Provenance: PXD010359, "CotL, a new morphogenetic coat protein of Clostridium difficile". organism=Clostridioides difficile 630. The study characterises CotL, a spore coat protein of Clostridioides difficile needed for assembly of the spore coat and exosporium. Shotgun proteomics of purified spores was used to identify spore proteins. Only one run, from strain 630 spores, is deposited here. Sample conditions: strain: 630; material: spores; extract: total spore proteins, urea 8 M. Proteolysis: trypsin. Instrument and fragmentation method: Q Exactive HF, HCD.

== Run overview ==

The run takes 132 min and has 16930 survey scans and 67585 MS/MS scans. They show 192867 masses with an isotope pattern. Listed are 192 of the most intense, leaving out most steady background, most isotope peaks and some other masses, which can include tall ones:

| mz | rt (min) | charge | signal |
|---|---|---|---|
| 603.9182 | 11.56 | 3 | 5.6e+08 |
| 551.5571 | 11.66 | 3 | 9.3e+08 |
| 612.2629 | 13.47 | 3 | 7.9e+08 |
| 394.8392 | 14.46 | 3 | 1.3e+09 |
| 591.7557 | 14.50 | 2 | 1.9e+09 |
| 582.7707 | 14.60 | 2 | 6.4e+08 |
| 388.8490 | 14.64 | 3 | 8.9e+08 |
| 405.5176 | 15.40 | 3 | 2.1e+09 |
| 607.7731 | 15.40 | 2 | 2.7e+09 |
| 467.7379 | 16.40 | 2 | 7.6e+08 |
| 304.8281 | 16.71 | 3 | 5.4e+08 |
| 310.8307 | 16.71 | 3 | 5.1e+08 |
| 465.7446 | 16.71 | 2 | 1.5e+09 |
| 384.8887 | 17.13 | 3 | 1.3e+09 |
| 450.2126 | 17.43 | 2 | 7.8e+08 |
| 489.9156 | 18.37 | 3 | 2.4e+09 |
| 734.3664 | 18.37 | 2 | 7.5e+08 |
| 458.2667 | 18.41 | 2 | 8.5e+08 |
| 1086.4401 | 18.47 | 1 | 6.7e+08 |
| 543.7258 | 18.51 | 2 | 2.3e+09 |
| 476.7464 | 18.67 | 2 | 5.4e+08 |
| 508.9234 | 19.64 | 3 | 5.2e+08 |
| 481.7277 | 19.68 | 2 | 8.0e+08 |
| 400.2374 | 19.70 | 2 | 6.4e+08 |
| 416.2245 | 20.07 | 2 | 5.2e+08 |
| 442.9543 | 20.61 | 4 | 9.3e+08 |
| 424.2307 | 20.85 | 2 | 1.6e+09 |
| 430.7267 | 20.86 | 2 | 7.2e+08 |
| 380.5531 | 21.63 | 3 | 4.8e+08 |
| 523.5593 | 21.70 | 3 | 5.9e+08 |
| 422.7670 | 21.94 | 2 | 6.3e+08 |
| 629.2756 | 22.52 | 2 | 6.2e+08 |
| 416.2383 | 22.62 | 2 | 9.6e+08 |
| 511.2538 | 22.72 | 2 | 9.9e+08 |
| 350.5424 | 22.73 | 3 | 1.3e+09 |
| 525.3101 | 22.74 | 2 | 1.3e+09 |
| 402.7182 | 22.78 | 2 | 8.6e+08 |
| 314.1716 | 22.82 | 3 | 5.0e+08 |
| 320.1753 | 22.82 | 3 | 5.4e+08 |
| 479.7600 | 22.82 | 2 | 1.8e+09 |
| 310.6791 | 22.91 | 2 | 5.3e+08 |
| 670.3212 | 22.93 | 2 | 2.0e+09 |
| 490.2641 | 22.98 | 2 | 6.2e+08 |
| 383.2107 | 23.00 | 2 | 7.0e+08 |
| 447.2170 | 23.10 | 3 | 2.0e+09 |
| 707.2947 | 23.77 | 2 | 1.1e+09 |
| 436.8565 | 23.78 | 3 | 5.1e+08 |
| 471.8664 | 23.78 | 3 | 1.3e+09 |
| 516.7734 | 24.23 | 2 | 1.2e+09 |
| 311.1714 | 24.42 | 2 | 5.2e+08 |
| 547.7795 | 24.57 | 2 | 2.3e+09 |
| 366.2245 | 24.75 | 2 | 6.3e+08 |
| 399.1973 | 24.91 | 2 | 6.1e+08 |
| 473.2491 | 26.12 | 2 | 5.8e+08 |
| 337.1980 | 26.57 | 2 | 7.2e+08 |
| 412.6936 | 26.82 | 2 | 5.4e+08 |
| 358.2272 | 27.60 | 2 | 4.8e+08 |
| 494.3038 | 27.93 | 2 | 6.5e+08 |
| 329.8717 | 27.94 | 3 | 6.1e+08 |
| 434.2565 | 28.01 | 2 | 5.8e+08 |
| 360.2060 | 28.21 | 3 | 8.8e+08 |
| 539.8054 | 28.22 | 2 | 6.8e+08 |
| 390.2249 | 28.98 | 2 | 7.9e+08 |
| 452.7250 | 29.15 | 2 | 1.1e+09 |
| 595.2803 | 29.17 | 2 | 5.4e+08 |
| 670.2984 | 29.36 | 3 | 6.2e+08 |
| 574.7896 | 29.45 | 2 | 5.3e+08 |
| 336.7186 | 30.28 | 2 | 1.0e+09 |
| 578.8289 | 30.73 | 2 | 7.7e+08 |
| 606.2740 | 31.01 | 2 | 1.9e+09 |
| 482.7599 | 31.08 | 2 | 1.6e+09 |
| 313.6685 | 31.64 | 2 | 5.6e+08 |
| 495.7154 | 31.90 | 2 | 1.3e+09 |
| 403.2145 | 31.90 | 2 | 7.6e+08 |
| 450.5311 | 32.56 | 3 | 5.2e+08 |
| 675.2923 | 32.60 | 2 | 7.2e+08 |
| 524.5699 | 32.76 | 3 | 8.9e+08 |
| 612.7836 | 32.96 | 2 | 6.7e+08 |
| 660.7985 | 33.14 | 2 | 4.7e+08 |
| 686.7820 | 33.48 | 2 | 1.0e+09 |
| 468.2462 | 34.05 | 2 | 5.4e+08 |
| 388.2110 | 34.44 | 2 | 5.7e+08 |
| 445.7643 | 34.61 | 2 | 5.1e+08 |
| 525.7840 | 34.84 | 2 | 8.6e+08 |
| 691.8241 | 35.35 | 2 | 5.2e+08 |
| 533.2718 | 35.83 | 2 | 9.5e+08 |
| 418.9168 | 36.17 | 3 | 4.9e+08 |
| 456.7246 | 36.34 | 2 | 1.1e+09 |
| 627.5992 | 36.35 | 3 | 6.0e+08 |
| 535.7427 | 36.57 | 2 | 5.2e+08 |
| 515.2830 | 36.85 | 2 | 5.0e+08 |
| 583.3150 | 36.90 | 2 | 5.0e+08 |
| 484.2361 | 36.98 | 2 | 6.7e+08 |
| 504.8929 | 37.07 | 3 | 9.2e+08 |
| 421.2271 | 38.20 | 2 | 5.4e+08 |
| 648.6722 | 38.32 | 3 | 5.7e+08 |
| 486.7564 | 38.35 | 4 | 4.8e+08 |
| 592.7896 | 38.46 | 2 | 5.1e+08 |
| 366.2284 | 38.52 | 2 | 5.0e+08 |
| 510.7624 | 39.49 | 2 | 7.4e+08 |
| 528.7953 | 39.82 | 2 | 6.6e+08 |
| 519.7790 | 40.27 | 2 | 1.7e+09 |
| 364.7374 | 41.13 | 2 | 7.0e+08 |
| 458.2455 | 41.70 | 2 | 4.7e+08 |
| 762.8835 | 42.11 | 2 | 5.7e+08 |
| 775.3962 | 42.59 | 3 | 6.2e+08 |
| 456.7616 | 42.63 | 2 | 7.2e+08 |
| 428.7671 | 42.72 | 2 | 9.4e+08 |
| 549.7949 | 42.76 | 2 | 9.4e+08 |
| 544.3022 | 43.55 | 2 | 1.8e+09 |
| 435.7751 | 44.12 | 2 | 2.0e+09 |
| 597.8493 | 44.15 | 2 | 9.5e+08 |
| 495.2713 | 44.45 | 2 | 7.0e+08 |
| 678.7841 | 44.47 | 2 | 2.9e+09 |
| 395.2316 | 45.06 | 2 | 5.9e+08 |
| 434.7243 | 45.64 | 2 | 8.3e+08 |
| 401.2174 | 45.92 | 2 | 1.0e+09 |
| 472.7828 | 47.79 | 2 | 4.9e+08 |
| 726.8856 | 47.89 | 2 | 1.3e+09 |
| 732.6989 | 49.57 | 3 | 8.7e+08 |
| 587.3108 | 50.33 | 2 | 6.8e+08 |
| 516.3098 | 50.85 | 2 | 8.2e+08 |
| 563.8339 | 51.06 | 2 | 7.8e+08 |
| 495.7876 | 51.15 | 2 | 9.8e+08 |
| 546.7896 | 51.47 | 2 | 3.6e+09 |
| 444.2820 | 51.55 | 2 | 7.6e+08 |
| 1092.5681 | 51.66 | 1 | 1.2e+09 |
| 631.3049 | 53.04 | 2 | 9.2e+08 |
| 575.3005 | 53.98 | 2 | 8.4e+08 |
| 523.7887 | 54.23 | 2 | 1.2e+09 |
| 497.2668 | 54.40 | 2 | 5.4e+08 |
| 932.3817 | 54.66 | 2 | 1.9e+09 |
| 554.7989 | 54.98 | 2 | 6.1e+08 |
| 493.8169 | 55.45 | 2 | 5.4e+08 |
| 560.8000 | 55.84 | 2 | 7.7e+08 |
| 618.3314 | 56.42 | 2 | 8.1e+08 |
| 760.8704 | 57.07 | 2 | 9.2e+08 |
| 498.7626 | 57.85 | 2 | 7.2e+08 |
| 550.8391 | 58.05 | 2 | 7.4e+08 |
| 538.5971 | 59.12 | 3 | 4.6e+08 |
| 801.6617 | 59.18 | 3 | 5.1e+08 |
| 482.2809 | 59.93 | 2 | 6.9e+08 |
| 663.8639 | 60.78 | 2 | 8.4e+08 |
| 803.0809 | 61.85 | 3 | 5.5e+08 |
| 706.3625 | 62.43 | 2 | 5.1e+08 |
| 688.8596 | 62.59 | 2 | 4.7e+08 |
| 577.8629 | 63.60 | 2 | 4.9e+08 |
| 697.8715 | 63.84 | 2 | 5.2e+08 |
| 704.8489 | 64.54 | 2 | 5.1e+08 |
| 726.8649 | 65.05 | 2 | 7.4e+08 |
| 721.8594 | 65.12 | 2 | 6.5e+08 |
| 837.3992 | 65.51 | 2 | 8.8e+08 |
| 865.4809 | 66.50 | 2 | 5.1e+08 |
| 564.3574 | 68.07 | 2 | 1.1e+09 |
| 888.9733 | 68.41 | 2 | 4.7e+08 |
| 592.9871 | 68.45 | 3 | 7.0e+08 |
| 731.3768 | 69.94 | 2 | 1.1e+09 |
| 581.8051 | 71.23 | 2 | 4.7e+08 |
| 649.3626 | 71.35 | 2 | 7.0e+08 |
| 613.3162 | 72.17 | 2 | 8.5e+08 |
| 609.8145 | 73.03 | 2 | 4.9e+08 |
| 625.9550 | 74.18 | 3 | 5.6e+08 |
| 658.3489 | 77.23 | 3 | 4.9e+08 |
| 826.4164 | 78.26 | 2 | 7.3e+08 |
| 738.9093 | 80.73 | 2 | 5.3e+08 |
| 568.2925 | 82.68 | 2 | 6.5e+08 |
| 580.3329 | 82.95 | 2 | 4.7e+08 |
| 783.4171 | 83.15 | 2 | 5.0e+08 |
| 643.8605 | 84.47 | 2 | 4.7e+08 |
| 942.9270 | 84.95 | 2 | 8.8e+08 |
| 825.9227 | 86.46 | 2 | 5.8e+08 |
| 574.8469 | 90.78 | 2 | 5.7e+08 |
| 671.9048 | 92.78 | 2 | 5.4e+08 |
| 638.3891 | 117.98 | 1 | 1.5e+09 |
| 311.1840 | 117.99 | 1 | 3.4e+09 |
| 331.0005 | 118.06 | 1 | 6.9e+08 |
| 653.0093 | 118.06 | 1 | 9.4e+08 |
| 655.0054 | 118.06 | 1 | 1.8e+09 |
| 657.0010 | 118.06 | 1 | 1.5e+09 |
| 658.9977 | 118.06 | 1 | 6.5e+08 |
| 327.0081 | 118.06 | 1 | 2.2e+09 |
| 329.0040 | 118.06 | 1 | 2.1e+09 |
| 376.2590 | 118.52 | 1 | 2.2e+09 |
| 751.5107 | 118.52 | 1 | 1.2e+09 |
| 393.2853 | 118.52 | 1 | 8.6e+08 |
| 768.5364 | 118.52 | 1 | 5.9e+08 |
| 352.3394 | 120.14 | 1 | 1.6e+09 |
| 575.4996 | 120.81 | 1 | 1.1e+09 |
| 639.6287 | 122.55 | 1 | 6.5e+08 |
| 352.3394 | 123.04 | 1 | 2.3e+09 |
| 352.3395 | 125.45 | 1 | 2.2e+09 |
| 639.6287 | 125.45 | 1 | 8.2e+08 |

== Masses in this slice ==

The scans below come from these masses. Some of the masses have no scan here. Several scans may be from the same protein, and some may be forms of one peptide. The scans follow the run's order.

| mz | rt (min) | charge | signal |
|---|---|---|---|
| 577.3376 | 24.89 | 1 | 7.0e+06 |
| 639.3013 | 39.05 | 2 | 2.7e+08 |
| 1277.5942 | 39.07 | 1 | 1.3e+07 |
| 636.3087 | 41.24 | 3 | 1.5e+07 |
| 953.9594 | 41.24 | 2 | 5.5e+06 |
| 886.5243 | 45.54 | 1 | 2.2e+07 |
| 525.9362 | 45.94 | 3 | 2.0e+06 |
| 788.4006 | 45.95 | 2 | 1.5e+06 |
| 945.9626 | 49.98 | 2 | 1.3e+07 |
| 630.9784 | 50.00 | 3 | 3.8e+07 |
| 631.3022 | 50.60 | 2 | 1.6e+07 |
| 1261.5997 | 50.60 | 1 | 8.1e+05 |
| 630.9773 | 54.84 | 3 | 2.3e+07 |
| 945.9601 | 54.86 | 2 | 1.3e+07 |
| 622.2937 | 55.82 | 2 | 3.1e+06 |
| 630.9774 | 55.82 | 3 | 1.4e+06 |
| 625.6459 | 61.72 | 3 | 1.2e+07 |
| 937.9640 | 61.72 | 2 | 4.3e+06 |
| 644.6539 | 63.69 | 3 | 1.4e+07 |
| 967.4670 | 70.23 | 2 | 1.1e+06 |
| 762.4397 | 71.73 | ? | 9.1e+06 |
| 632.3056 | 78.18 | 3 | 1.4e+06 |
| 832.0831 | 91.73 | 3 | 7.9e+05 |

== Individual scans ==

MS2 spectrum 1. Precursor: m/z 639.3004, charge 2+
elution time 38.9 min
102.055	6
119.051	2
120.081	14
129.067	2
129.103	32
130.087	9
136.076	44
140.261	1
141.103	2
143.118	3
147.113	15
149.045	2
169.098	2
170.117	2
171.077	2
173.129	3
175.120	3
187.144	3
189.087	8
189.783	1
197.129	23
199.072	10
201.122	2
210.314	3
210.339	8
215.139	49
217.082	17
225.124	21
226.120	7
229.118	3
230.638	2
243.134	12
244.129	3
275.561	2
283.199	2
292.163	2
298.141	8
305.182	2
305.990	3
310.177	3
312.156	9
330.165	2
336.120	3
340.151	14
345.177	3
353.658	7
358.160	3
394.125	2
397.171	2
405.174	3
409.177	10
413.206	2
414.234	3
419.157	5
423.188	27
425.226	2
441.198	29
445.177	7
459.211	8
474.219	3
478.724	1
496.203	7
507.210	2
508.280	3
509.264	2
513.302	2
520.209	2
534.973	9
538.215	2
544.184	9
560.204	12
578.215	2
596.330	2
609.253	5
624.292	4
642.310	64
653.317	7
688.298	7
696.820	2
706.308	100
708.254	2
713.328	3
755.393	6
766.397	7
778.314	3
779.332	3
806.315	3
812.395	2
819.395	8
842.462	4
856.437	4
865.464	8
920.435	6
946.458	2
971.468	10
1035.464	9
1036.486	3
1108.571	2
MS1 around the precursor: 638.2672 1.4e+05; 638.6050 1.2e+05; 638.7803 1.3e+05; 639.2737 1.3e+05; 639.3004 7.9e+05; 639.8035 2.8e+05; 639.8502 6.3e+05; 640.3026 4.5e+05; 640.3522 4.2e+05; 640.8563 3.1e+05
Fragment ions:
102.06	a1
129.10	y1-H2O
130.09	y1-NH3
141.10	internal PA-CO
147.11	y1
169.10	internal PA
189.09	internal DT-CO
199.07	internal DT-H2O
201.12	internal LD-CO
215.14	a2
217.08	internal DT
225.12	b2-H2O
229.12	internal LD
243.13	b2
244.13	y2-H2O
298.14	internal PAE
330.17	a3
340.15	b3-H2O
345.18	y3-CH4SO
353.66	y6++
358.16	b3
409.18	y3
441.20	b4-H2O
445.18	internal PAEM[Oxidation]
459.21	b4
474.22	y4-CH4SO
520.21	y4-H2O
538.22	y4
560.20	internal PAEM[Oxidation]D
609.25	y5
642.31	y6-CH4SO
688.30	y6-H2O
706.31	y6
755.39	y7-CH4SO
819.40	y7
856.44	y8-CH4SO
920.44	y8
971.47	y9-CH4SO
1035.46	y9
Proposed sequence: ELDTLPAEM[Oxidation]DK
Posterior probability: 99%
Other contenders: none in contention

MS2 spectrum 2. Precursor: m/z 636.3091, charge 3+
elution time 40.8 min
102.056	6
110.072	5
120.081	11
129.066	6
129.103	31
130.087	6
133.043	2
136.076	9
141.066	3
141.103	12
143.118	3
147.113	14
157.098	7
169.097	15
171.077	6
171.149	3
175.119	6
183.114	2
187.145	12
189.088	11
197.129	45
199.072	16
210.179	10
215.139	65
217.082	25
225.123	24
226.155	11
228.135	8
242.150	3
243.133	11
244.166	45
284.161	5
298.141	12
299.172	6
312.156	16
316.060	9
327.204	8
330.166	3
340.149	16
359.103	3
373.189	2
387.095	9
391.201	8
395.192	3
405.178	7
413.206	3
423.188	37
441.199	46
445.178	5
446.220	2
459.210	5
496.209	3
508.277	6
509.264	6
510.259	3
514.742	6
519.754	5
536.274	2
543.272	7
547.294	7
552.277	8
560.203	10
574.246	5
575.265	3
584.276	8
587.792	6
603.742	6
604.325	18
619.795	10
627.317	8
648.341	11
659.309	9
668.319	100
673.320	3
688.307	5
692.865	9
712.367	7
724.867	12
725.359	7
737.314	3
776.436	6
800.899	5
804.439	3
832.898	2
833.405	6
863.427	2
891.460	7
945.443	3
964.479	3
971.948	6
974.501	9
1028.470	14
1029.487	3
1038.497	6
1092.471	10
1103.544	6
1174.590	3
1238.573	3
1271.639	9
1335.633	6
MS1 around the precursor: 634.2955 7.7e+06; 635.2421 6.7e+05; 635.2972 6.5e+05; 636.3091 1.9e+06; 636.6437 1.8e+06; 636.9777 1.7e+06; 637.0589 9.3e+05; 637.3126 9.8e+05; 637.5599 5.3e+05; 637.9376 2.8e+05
Compared with scan 1, the neutral mass is about 629.32 Da heavier. Recurring here: that scan's b2, b4 and y1. Moved by the same mass, divided by the ion's charge: that scan's y3 to 1038.50 (y9 here), y5 to 1238.57 (y11 here), y6 to 1335.63 (y12 here), y6++ to 668.32 (y12++ here).
Fragment ions:
102.06	a1
129.10	y1-H2O
130.09	y1-NH3
141.10	internal PA-CO
147.11	y1
157.10	internal GV
169.10	internal PA
189.09	internal DT-CO
199.07	internal DT-H2O
215.14	a2
217.08	internal DT
225.12	b2-H2O
226.16	y2-H2O
243.13	b2
244.17	y2
298.14	internal PAE
327.20	y3-CH4SO
330.17	a3
340.15	b3-H2O
373.19	y3-H2O
391.20	y3
441.20	b4-H2O
445.18	internal PAEM[Oxidation]
459.21	b4
519.75	y9++
547.29	y5
552.28	y10-CH4SO++
560.20	internal PAEM[Oxidation]D
575.27	y10-H2O++
584.28	y10++
587.79	y11-CH4SO++
619.80	y11++
648.34	y6
659.31	y12-H2O++
668.32	y12++
692.87	y13-CH4SO++
724.87	y13++
776.44	y7
800.90	y15-CH4SO++
832.90	y15++
891.46	y8
974.50	y9-CH4SO
1038.50	y9
1103.54	y10-CH4SO
1238.57	y11
1271.64	y12-CH4SO
1335.63	y12
Proposed sequence: ELDTLPAEM[Oxidation]DKTGVM[Oxidation]PK
Posterior probability: 99%
Other contenders: none in contention

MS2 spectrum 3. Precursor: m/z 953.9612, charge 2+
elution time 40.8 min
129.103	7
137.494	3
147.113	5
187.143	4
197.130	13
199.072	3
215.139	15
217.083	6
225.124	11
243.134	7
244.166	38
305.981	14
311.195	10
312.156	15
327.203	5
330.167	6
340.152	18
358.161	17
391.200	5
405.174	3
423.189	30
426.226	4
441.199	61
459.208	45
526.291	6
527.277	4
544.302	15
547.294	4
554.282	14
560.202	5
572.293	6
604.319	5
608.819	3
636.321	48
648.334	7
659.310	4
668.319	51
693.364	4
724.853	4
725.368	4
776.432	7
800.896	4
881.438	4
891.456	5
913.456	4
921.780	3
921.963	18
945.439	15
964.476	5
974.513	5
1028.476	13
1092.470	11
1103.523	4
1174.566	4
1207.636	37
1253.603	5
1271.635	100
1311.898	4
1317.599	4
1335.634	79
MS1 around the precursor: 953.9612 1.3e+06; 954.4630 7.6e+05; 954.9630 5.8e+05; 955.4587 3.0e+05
The same neutral mass as scan 2, at another charge and at about the same time. The peaks in common include that scan's y3, y5, y6, y7, y8, y12, y12++ and y13++.
Fragment ions:
129.10	y1-H2O
147.11	y1
199.07	internal DT-H2O
215.14	a2
217.08	internal DT
225.12	b2-H2O
243.13	b2
244.17	y2
327.20	y3-CH4SO
330.17	a3
340.15	b3-H2O
358.16	b3
391.20	y3
441.20	b4-H2O
459.21	b4
544.30	a5
547.29	y5
554.28	b5-H2O
560.20	internal PAEM[Oxidation]D
572.29	b5
636.32	y12-CH4SO++
648.33	y6
659.31	y12-H2O++
668.32	y12++
724.85	y13++
776.43	y7
891.46	y8
921.96	parent-CH4SO++
945.44	parent-NH3++
1271.64	y12-CH4SO
1317.60	y12-H2O
1335.63	y12
Proposed sequence: ELDTLPAEM[Oxidation]DKTGVM[Oxidation]PK
Posterior probability: 99%
Other contenders: none in contention

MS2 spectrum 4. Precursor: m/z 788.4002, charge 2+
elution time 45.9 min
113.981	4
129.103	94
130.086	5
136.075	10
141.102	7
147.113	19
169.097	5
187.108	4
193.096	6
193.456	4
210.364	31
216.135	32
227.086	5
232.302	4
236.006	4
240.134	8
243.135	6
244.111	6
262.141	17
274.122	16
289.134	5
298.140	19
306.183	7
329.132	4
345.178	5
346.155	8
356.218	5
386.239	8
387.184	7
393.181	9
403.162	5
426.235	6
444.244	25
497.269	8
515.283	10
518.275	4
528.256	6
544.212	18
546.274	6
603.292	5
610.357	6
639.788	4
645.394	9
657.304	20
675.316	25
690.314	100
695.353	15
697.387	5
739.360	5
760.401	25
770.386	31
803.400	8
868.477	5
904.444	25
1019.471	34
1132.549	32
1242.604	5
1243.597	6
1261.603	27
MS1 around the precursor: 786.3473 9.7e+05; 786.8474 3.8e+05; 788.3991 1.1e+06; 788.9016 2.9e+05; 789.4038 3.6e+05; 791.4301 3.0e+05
Fragment ions:
129.10	y1-H2O
130.09	y1-NH3
147.11	y1
169.10	b2-H2O
187.11	b2
216.14	internal SK
243.14	internal EL
262.14	y2
298.14	internal PAE
345.18	internal SKE
393.18	y3
426.24	b4-H2O
444.24	b4
544.21	internal PAEMD
690.31	y6
695.35	y12++
803.40	y7
868.48	b8-H2O
904.44	y8
1019.47	y9
1132.55	y10
1243.60	y11-H2O
1261.60	y11
Proposed sequence: VSKELDTLPAEMDK
Posterior probability: 99%
Other contenders: none in contention

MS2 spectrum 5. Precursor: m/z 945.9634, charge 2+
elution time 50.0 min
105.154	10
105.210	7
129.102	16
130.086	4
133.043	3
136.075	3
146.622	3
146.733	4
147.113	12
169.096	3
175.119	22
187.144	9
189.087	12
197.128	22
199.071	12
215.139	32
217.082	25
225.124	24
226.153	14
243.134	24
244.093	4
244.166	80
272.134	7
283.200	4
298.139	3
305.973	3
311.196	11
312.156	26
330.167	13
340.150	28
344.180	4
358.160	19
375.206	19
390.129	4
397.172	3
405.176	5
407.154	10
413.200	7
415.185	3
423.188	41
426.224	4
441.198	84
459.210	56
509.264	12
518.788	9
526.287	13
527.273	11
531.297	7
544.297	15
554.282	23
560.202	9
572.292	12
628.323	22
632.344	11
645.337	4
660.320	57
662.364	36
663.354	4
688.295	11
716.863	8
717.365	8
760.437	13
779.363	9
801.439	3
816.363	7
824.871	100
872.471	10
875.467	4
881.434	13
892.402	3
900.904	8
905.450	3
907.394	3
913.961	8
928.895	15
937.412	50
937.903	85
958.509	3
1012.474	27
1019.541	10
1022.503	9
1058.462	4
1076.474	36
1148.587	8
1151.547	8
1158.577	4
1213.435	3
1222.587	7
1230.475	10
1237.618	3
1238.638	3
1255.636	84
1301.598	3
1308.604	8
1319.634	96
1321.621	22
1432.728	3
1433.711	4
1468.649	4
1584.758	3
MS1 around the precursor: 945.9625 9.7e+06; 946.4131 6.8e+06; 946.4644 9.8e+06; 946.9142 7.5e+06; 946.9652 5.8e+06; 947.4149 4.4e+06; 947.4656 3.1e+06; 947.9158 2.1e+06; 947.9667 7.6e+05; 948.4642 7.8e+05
Against scan 2, this peptide measures about 15.99 Da lighter. Shared peaks include that scan's b2, b4, y1 and y2. Shifted by that mass: that scan's y3 to 375.21, y5 to 531.30, y6 to 632.34, y7 to 760.44, y8 to 875.47.
Fragment ions:
129.10	y1-H2O
130.09	y1-NH3
147.11	y1
169.10	internal PA
189.09	internal DT-CO
199.07	internal DT-H2O
215.14	a2
217.08	internal DT
225.12	b2-H2O
226.15	y2-H2O
243.13	b2
244.17	y2
298.14	internal PAE
330.17	a3
340.15	b3-H2O
358.16	b3
375.21	y3
441.20	b4-H2O
459.21	b4
531.30	y5
544.30	a5
554.28	b5-H2O
560.20	internal PAEM[Oxidation]D
572.29	b5
628.32	y12-CH4SO++
632.34	y6
660.32	y12++
688.30	internal PAEM[Oxidation]DK
716.86	y13++
717.37	y13++ isotope
760.44	y7
875.47	y8
881.43	y16++
913.96	parent-CH4SO++
958.51	y9-CH4SO
1022.50	y9
1151.55	y10
1158.58	y11-CH4SO
1222.59	y11
1255.64	y12-CH4SO
1319.63	y12
1432.73	y13
Proposed sequence: ELDTLPAEM[Oxidation]DKTGVMPK
Posterior probability: 99%
Other contenders: none in contention

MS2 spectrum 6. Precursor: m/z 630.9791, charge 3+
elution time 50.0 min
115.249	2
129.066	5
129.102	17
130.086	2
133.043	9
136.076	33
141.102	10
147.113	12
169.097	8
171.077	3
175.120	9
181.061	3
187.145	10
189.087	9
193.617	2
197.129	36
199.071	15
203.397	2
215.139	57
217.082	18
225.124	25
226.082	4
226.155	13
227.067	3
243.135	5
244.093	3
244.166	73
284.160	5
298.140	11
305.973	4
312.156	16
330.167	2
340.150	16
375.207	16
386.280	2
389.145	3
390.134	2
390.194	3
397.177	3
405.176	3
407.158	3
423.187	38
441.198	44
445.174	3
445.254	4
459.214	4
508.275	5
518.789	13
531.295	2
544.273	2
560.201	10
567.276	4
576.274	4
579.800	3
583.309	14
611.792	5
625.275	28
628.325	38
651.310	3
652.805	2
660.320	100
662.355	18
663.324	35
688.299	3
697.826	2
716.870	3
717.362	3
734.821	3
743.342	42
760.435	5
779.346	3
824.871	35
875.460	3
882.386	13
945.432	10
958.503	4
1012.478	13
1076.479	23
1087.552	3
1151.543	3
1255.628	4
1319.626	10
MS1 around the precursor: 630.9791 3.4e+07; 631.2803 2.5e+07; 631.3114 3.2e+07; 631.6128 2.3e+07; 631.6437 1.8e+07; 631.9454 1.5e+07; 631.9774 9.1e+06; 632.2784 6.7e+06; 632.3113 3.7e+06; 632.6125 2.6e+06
The same neutral mass as scan 5, in a different charge state and at about the same time. The peaks in common include that scan's y3, y5, y7, y8, y10, y12, y12++ and y13++.
Fragment ions:
129.10	y1-H2O
130.09	y1-NH3
147.11	y1
215.14	a2
225.12	b2-H2O
226.16	y2-H2O
243.14	b2
244.17	y2
298.14	internal PAE
330.17	a3
340.15	b3-H2O
375.21	y3
441.20	b4-H2O
445.17	internal PAEM[Oxidation]
459.21	b4
531.30	y5
544.27	y10-CH4SO++
560.20	internal PAEM[Oxidation]D
567.28	y10-H2O++
576.27	y10++
611.79	y11++
628.33	y12-CH4SO++
651.31	y12-H2O++
660.32	y12++
688.30	internal PAEM[Oxidation]DK
716.87	y13++
760.44	y7
875.46	y8
958.50	y9-CH4SO
1151.54	y10
1255.63	y12-CH4SO
1319.63	y12
Proposed sequence: ELDTLPAEM[Oxidation]DKTGVMPK
Posterior probability: 99%
Other contenders: none in contention

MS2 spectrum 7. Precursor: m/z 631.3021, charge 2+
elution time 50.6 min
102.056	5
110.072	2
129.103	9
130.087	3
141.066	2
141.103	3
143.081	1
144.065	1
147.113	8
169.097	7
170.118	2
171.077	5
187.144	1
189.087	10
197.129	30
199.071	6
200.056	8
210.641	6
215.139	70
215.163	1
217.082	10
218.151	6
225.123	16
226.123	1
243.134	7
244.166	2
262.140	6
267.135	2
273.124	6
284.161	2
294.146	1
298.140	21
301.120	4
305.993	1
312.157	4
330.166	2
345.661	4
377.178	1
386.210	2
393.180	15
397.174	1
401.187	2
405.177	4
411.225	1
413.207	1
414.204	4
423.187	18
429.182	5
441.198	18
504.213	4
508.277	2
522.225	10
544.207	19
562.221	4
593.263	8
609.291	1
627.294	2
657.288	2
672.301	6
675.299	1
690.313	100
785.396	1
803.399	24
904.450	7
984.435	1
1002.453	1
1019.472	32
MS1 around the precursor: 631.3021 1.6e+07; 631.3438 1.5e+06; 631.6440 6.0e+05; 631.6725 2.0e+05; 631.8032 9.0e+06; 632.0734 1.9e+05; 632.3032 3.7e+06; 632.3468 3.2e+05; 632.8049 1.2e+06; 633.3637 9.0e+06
Compared with scan 1, this peptide measures about 16.00 Da lighter. Shared peaks include scan 1's b2 and y1. Moved by the same mass, divided by the ion's charge: that scan's y3 to 393.18, y4 to 522.23, y5 to 593.26, y6 to 690.31, y6++ to 345.66.
Fragment ions:
102.06	a1
129.10	y1-H2O
130.09	y1-NH3
141.10	internal PA-CO
147.11	y1
169.10	internal PA
189.09	internal DT-CO
199.07	internal DT-H2O
215.14	a2
217.08	internal DT
225.12	b2-H2O
243.13	b2
262.14	y2
298.14	internal PAE
330.17	a3
345.66	y6++
393.18	y3
411.23	internal LPAE
429.18	internal PAEM
441.20	b4-H2O
504.21	y4-H2O
522.23	y4
544.21	internal PAEMD
593.26	y5
672.30	y6-H2O
690.31	y6
785.40	y7-H2O
803.40	y7
904.45	y8
1002.45	y9-NH3
1019.47	y9
Proposed sequence: ELDTLPAEMDK
Posterior probability: 99%
Other contenders: none in contention

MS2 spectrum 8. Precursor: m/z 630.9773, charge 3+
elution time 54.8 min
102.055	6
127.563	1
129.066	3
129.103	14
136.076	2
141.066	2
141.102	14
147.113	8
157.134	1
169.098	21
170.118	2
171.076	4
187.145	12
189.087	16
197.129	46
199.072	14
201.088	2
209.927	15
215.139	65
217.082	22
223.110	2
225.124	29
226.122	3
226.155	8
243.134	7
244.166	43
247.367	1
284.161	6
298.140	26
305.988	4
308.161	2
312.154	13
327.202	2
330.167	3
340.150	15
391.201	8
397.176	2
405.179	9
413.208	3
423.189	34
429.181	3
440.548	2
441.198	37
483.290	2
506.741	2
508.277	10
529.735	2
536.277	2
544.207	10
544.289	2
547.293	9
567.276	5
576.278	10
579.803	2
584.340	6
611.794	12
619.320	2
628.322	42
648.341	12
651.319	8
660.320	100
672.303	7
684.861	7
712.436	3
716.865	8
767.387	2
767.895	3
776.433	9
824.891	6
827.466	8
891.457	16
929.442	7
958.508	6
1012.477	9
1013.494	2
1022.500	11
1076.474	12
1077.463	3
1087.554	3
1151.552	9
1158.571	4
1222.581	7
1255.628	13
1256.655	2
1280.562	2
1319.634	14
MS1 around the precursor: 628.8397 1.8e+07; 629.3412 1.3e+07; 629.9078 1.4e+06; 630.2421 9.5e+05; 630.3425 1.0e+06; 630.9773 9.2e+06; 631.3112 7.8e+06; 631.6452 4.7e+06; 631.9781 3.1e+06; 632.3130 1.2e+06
The same neutral mass as scan 5, in a different charge state, but 5 min later. A modification may sit on another residue here, which would move the fragments between the two sites. Shared peaks include scan 5's y1, y2, y9, y10, y11, y12, y12++ and y13++.
Fragment ions:
102.06	a1
129.10	y1-H2O
141.10	internal PA-CO
147.11	y1
169.10	internal PA
189.09	internal DT-CO
199.07	internal DT-H2O
201.09	internal AE
215.14	a2
217.08	internal DT
225.12	b2-H2O
226.16	y2-H2O
243.13	b2
244.17	y2
298.14	internal PAE
327.20	y3-CH4SO
330.17	a3
340.15	b3-H2O
391.20	y3
405.18	internal TGVM[Oxidation]
429.18	internal PAEM
441.20	b4-H2O
483.29	y5-CH4SO
544.21	internal PAEMD
547.29	y5
567.28	y10-H2O++
576.28	y10++
584.34	y6-CH4SO
611.79	y11++
628.32	y12-CH4SO++
648.34	y6
651.32	y12-H2O++
660.32	y12++
672.30	internal PAEMDK
684.86	y13-CH4SO++
712.44	y7-CH4SO
716.87	y13++
767.39	y14++
767.90	y14++ isotope
776.43	y7
827.47	y8-CH4SO
891.46	y8
958.51	y9-CH4SO
1022.50	y9
1151.55	y10
1222.58	y11
1255.63	y12-CH4SO
1319.63	y12
Proposed sequence: ELDTLPAEMDKTGVM[Oxidation]PK
Posterior probability: 99%
Other contenders: none in contention

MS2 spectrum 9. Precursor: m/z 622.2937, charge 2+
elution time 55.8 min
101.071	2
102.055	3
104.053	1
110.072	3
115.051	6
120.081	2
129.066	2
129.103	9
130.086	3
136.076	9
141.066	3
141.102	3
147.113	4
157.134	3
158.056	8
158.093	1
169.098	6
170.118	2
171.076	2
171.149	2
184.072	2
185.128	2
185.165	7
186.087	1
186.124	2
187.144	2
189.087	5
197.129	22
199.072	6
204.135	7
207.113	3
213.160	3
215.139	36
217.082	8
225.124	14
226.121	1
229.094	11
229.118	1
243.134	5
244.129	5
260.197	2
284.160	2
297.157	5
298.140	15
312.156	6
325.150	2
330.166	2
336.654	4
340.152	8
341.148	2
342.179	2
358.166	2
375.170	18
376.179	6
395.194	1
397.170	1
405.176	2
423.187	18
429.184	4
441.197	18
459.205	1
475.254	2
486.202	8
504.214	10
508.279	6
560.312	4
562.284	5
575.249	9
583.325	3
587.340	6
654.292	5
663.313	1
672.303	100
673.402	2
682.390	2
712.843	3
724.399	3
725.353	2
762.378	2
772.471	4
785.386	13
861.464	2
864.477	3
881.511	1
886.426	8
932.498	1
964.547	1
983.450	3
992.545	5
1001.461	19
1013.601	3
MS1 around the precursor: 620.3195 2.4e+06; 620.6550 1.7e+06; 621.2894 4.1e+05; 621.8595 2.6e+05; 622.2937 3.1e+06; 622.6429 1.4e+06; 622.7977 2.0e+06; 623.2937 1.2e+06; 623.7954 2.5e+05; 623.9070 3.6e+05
Compared with scan 7, this peptide measures about 18.02 Da lighter. Recurring here: that scan's b2 and y1. Moved by the same mass: scan 7's y2 to 244.13, y3 to 375.17, y4 to 504.21, y5 to 575.25, y6 to 672.30.
Fragment ions:
102.06	a1
104.05	imm(M)
129.10	y1-H2O
130.09	y1-NH3
141.10	internal PA-CO
147.11	y1
169.10	internal PA
189.09	internal DT-CO
199.07	internal DT-H2O
215.14	a2
217.08	internal DT
225.12	b2-H2O
226.12	y2-H2O
229.12	internal LD
243.13	b2
244.13	y2
298.14	internal PAE
330.17	a3
336.65	y6++
340.15	b3-H2O
375.17	y3
429.18	internal PAEM
441.20	b4-H2O
459.21	b4
486.20	y4-H2O
504.21	y4
575.25	y5
654.29	y6-H2O
672.30	y6
785.39	y7
886.43	y8
983.45	y9-H2O
1001.46	y9
Proposed sequence: ELDTLPAEMD[Dehydrated]K
Posterior probability: 90%
Other contenders: none in contention

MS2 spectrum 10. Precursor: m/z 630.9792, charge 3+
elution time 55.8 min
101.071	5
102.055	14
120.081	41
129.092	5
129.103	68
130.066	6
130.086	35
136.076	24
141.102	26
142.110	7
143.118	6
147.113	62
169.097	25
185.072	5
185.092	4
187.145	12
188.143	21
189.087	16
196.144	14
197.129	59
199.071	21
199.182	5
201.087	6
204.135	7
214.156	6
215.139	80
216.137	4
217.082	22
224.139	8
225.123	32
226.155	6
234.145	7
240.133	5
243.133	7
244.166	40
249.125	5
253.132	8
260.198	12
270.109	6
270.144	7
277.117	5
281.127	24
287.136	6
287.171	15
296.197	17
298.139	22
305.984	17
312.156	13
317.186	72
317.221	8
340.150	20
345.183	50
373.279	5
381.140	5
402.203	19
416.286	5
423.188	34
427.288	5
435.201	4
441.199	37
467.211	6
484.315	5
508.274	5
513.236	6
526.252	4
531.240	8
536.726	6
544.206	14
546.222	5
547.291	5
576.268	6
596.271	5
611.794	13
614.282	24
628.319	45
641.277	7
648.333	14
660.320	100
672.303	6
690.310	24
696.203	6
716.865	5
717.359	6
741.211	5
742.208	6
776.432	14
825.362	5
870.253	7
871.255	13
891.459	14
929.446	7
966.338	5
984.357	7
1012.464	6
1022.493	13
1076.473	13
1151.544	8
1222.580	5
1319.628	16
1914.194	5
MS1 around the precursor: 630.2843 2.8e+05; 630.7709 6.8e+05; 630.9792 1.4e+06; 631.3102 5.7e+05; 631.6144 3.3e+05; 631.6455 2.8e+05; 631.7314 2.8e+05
The same precursor as scan 6, but 6 min later. A modification may sit on another residue here, which would move the fragments between the two sites. Recurring here: scan 6's y1, y2, y10, y10++, y11++, y12, y12++ and y13++.
Fragment ions:
102.06	a1
129.10	y1-H2O
130.09	y1-NH3
147.11	y1
215.14	a2
225.12	b2-H2O
226.16	y2-H2O
243.13	b2
244.17	y2
287.17	internal KTG
298.14	internal PAE
340.15	b3-H2O
441.20	b4-H2O
544.21	internal PAEMD
547.29	y5
576.27	y10++
611.79	y11++
628.32	y12-CH4SO++
648.33	y6
660.32	y12++
672.30	internal PAEMDK
716.87	y13++
776.43	y7
891.46	y8
1022.49	y9
1151.54	y10
1222.58	y11
1319.63	y12
Proposed sequence: ELDTLPAEMDKTGVM[Oxidation]PK
Posterior probability: 99%
Other contenders: none in contention

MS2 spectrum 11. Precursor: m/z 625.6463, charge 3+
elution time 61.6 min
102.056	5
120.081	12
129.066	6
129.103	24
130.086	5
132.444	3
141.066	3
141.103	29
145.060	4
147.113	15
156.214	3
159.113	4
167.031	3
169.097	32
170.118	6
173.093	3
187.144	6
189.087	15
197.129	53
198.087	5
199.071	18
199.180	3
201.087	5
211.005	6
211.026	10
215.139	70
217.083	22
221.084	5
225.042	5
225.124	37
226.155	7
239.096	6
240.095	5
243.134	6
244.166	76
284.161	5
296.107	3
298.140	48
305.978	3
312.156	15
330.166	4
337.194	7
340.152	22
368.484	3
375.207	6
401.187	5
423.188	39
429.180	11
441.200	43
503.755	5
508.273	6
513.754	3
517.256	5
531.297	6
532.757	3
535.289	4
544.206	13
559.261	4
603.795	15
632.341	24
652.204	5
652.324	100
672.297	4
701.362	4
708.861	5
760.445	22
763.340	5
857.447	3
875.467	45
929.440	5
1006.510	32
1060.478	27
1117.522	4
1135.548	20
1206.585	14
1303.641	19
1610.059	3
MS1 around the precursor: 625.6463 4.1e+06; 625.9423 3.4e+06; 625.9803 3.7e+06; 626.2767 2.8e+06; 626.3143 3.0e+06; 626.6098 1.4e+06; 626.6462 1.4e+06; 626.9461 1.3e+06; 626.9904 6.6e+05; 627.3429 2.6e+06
Relative to scan 8, this peptide measures about 15.99 Da lighter. Shared peaks include scan 8's b2, y1 and y2. Shifted by that mass: scan 8's y3 to 375.21, y5 to 531.30, y6 to 632.34, y7 to 760.45, y8 to 875.47.
Fragment ions:
102.06	a1
129.10	y1-H2O
130.09	y1-NH3
141.10	internal PA-CO
147.11	y1
169.10	internal PA
173.09	internal AE-CO
189.09	internal DT-CO
199.07	internal DT-H2O
201.09	internal AE
215.14	a2
217.08	internal DT
225.12	b2-H2O
226.16	y2-H2O
243.13	b2
244.17	y2
298.14	internal PAE
330.17	a3
340.15	b3-H2O
375.21	y3
429.18	internal PAEM
441.20	b4-H2O
503.76	y9++
531.30	y5
544.21	internal PAEMD
603.80	y11++
632.34	y6
652.32	y12++
708.86	y13++
760.45	y7
857.45	y8-H2O
875.47	y8
1006.51	y9
1135.55	y10
1206.59	y11
1303.64	y12
Proposed sequence: ELDTLPAEMDKTGVMPK
Posterior probability: 99%
Other contenders: none in contention

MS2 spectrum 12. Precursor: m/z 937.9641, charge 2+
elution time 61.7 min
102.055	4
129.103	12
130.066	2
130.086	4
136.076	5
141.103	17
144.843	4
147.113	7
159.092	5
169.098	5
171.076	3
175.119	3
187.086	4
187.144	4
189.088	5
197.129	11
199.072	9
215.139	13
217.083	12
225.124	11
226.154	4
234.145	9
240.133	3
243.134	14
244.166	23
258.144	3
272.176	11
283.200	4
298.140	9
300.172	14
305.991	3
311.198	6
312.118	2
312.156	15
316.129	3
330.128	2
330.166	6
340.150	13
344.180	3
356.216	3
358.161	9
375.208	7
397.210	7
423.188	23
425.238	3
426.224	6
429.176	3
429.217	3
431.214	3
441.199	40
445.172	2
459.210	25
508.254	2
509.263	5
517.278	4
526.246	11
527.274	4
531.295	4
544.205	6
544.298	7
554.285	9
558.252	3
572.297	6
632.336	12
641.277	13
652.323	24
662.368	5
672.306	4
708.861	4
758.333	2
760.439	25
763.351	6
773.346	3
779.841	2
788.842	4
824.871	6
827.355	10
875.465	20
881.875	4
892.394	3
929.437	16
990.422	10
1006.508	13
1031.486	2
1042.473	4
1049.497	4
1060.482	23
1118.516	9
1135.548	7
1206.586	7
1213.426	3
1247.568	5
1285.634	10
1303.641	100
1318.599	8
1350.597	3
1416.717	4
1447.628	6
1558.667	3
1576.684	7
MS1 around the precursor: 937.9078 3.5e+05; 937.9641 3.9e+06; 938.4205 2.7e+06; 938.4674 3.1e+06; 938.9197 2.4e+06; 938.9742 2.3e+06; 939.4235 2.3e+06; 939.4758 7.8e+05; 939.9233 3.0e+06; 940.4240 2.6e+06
The same neutral mass as scan 11, at another charge and at about the same time. Recurring here: scan 11's y7, y8, y9, y10, y11, y12, y12++ and y13++.
Fragment ions:
102.06	a1
129.10	y1-H2O
130.09	y1-NH3
141.10	internal PA-CO
147.11	y1
169.10	internal PA
189.09	internal DT-CO
199.07	internal DT-H2O
215.14	a2
217.08	internal DT
225.12	b2-H2O
226.15	y2-H2O
240.13	internal TGV-H2O
243.13	b2
244.17	y2
258.14	internal TGV
298.14	internal PAE
330.17	a3
340.15	b3-H2O
358.16	b3
375.21	y3
431.21	a4
441.20	b4-H2O
459.21	b4
531.30	y5
544.21	internal PAEMD
544.30	a5
554.29	b5-H2O
572.30	b5
652.32	y12++
672.31	internal PAEMDK
708.86	y13++
760.44	y7
875.47	y8
1006.51	y9
1118.52	y10-NH3
1135.55	y10
1206.59	y11
1285.63	y12-H2O
1303.64	y12
1416.72	y13
Proposed sequence: ELDTLPAEMDKTGVMPK
Posterior probability: 99%
Other contenders: none in contention

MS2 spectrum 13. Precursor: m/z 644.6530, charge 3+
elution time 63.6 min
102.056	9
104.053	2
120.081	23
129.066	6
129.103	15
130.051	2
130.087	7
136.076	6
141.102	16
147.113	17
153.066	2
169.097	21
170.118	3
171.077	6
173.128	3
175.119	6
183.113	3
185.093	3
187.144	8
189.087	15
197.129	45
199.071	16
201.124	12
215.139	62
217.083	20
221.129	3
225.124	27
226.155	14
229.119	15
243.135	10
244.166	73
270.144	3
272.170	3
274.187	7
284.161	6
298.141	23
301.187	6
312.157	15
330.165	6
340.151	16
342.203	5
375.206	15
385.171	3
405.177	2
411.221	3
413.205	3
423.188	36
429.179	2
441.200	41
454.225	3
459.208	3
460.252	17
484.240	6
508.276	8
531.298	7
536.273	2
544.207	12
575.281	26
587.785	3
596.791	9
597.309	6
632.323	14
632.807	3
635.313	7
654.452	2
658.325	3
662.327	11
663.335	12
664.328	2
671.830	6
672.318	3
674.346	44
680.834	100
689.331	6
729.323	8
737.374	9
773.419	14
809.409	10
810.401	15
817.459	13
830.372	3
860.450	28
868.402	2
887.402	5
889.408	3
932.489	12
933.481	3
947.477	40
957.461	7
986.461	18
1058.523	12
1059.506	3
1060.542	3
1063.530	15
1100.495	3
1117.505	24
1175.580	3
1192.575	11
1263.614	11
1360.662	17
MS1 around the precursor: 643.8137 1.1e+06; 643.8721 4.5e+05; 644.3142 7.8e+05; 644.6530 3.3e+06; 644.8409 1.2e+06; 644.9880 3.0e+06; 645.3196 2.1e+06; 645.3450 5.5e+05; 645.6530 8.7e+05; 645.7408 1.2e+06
Compared with scan 11, the neutral mass is about 57.02 Da heavier. Recurring here: that scan's b2, y1, y2, y3 and y5. Moved by the same mass: scan 11's y7 to 817.46, y8 to 932.49, y9 to 1063.53, y10 to 1192.58, y11 to 1263.61.
Fragment ions:
102.06	a1
104.05	imm(M)
129.10	y1-H2O
130.09	y1-NH3
147.11	y1
215.14	a2
225.12	b2-H2O
226.16	y2-H2O
243.14	b2
244.17	y2
298.14	internal PAE
330.17	a3
340.15	b3-H2O
375.21	y3
411.22	internal LPAE
429.18	internal PAEM
441.20	b4-H2O
459.21	b4
531.30	y5
544.21	internal PAEMD
587.79	y10-H2O++
596.79	y10++
671.83	y12-H2O++
672.32	y12-NH3++
680.83	y12++
729.32	internal PAEMDK[Carbamidomethyl]
737.37	y13++
817.46	y7
932.49	y8
1063.53	y9
1192.58	y10
1263.61	y11
1360.66	y12
Proposed sequence: ELDTLPAEMDK[Carbamidomethyl]TGVMPK
Posterior probability: 70%
Other contenders: none in contention

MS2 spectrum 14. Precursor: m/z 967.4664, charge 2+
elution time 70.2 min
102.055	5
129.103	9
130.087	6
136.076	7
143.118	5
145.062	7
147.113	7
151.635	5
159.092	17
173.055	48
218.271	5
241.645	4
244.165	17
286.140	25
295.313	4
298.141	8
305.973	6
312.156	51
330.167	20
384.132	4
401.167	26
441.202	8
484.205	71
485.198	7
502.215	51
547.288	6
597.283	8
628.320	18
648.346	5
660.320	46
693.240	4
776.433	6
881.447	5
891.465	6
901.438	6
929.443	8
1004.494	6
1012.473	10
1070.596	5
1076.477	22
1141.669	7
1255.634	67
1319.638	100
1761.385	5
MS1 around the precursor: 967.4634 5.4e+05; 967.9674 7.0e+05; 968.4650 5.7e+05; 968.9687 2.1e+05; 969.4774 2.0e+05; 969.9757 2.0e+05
Against scan 3, the neutral mass is about 27.01 Da heavier. The peaks in common include scan 3's y1, y2, y5, y6, y7 and y8.
Fragment ions:
102.06	imm(E)
129.10	y1-H2O
130.09	y1-NH3
145.06	a1
147.11	y1
173.06	b1
244.17	y2
286.14	b2
298.14	internal PAE
312.16	internal LDT-H2O
330.17	internal LDT
401.17	b3
484.21	b4-H2O
502.22	b4
547.29	y5
597.28	b5-H2O
628.32	y12-CH4SO++
648.35	y6
660.32	y12++
776.43	y7
881.45	y16++
891.47	y8
1004.49	y9-H2O
1255.63	y12-CH4SO
1319.64	y12
Proposed sequence: [Carbamyl]-ELDTLPAEMDKTGVM[Oxidation]PK
Posterior probability: 90%
Other contenders: none in contention

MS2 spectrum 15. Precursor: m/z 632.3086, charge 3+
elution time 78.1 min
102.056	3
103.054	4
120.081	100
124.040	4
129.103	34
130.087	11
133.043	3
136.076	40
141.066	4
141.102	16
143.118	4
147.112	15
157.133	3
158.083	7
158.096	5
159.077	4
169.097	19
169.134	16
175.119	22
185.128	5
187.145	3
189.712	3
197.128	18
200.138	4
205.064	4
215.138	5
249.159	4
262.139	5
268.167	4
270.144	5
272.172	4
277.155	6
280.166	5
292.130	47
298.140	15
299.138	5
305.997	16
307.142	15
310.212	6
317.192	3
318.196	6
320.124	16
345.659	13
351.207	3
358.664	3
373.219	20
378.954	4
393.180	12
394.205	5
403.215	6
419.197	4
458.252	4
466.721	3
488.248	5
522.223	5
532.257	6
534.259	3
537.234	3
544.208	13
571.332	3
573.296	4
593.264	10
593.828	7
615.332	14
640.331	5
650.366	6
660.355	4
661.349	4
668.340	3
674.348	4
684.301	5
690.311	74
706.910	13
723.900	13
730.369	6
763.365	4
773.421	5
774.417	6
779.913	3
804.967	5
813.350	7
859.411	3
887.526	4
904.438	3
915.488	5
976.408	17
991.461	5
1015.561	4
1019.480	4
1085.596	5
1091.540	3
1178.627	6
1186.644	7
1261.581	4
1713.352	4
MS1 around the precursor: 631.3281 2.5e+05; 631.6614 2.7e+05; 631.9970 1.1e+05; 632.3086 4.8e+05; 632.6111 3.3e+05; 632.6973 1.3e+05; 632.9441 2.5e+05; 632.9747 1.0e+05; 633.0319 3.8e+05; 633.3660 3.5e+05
Relative to scan 4, this peptide measures about 319.12 Da heavier. The peaks in common include scan 4's y1, y2, y3, y6, y8, y9 and y11. Moved by the same mass: scan 4's b4 to 763.37 (b6 here).
Fragment ions:
102.06	imm(E)
120.08	imm(F)
129.10	y1-H2O
130.09	y1-NH3
147.11	y1
262.14	y2
292.13	a2
298.14	internal PAE
320.12	b2
345.66	y6++
393.18	y3
419.20	b3
522.22	y4
544.21	internal PAEMD
593.26	y5
690.31	y6
763.37	b6
859.41	b7-NH3
904.44	y8
991.46	b8
1019.48	y9
1261.58	y11
Proposed sequence: [Carbamidomethyl]-DFVSKELDTLPAEMDK
Posterior probability: 70%
Other contenders: none in contention

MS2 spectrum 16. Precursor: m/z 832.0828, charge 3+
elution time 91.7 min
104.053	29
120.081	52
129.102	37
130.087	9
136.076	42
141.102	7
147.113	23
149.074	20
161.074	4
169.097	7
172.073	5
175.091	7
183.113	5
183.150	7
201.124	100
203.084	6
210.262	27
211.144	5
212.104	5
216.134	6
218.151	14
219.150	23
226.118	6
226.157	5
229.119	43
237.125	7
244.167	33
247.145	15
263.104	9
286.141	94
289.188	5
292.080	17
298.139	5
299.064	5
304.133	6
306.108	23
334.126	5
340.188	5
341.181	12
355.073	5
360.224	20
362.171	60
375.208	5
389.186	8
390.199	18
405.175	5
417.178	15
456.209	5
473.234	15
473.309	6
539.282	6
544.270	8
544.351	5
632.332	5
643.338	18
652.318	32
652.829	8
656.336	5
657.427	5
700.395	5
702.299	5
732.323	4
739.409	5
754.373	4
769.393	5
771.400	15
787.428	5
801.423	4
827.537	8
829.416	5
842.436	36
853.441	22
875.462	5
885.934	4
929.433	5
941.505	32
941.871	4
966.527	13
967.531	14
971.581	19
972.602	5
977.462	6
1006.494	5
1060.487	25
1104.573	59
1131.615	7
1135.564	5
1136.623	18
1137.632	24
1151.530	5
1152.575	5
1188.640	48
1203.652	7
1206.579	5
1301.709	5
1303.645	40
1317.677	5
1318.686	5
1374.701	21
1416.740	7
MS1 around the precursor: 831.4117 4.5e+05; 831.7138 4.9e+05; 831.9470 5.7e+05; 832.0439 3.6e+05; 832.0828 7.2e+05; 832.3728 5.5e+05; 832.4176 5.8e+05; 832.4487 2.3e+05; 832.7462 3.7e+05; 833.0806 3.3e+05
Relative to scan 11, the neutral mass is about 619.31 Da heavier. The peaks in common include scan 11's y3, y6, y8, y9, y10, y11, y12 and y12++.
Fragment ions:
104.05	imm(M)
120.08	imm(F)
129.10	y1-H2O
130.09	y1-NH3
147.11	y1
226.16	y2-H2O
244.17	y2
298.14	internal PAE
306.11	b2
375.21	y3
389.19	internal TGVM
405.18	b3
632.33	y6
652.32	y12++
732.32	b6-NH3
875.46	y8
977.46	b8
1006.49	y9
1060.49	b9-H2O
1135.56	y10
1206.58	y11
1303.65	y12
1416.74	y13
Proposed sequence: [Carbamyl]-DFVSKELDTLPAEMDKTGVMPK
Posterior probability: 75%
Other contenders: none in contention

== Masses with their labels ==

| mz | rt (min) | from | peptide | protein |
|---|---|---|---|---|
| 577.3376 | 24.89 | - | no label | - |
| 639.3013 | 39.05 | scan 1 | ELDTLPAEM[Oxidation]DK | acdB |
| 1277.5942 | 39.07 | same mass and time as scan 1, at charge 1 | ELDTLPAEM[Oxidation]DK | acdB |
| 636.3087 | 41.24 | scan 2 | ELDTLPAEM[Oxidation]DKTGVM[Oxidation]PK | acdB |
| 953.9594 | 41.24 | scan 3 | ELDTLPAEM[Oxidation]DKTGVM[Oxidation]PK | acdB |
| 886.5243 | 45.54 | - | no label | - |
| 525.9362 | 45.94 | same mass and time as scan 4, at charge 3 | VSKELDTLPAEMDK | acdB |
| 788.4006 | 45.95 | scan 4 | VSKELDTLPAEMDK | acdB |
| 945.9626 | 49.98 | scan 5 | ELDTLPAEM[Oxidation]DKTGVMPK | acdB |
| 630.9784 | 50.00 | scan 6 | ELDTLPAEM[Oxidation]DKTGVMPK | acdB |
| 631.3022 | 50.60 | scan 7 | ELDTLPAEMDK | acdB |
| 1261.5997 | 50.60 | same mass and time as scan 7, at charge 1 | ELDTLPAEMDK | acdB |
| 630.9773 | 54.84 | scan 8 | ELDTLPAEMDKTGVM[Oxidation]PK | acdB |
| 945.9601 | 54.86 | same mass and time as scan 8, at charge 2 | ELDTLPAEMDKTGVM[Oxidation]PK | acdB |
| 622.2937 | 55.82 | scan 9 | ELDTLPAEMD[Dehydrated]K | acdB |
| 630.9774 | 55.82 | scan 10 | ELDTLPAEMDKTGVM[Oxidation]PK | acdB |
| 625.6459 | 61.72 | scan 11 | ELDTLPAEMDKTGVMPK | acdB |
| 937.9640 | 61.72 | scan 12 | ELDTLPAEMDKTGVMPK | acdB |
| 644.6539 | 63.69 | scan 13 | ELDTLPAEMDK[Carbamidomethyl]TGVMPK (uncertain) | acdB, if the peptide is right |
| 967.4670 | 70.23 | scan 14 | [Carbamyl]-ELDTLPAEMDKTGVM[Oxidation]PK | acdB |
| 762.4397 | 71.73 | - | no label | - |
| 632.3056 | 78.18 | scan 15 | [Carbamidomethyl]-DFVSKELDTLPAEMDK (uncertain) | acdB, if the peptide is right |
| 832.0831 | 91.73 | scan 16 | [Carbamyl]-DFVSKELDTLPAEMDKTGVMPK (uncertain) | acdB, if the peptide is right |

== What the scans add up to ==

- Scans 1, 2, 3, 4, 5, 6, 7, 8, 9, 10, 11, 12 and 14: 3 peptides of Acyl-CoA dehydrogenase, short-chain specific (acdB, Q188I5). These scans cover residues 18-37 of its 377 residues. Scans 13, 15 and 16 may belong here too.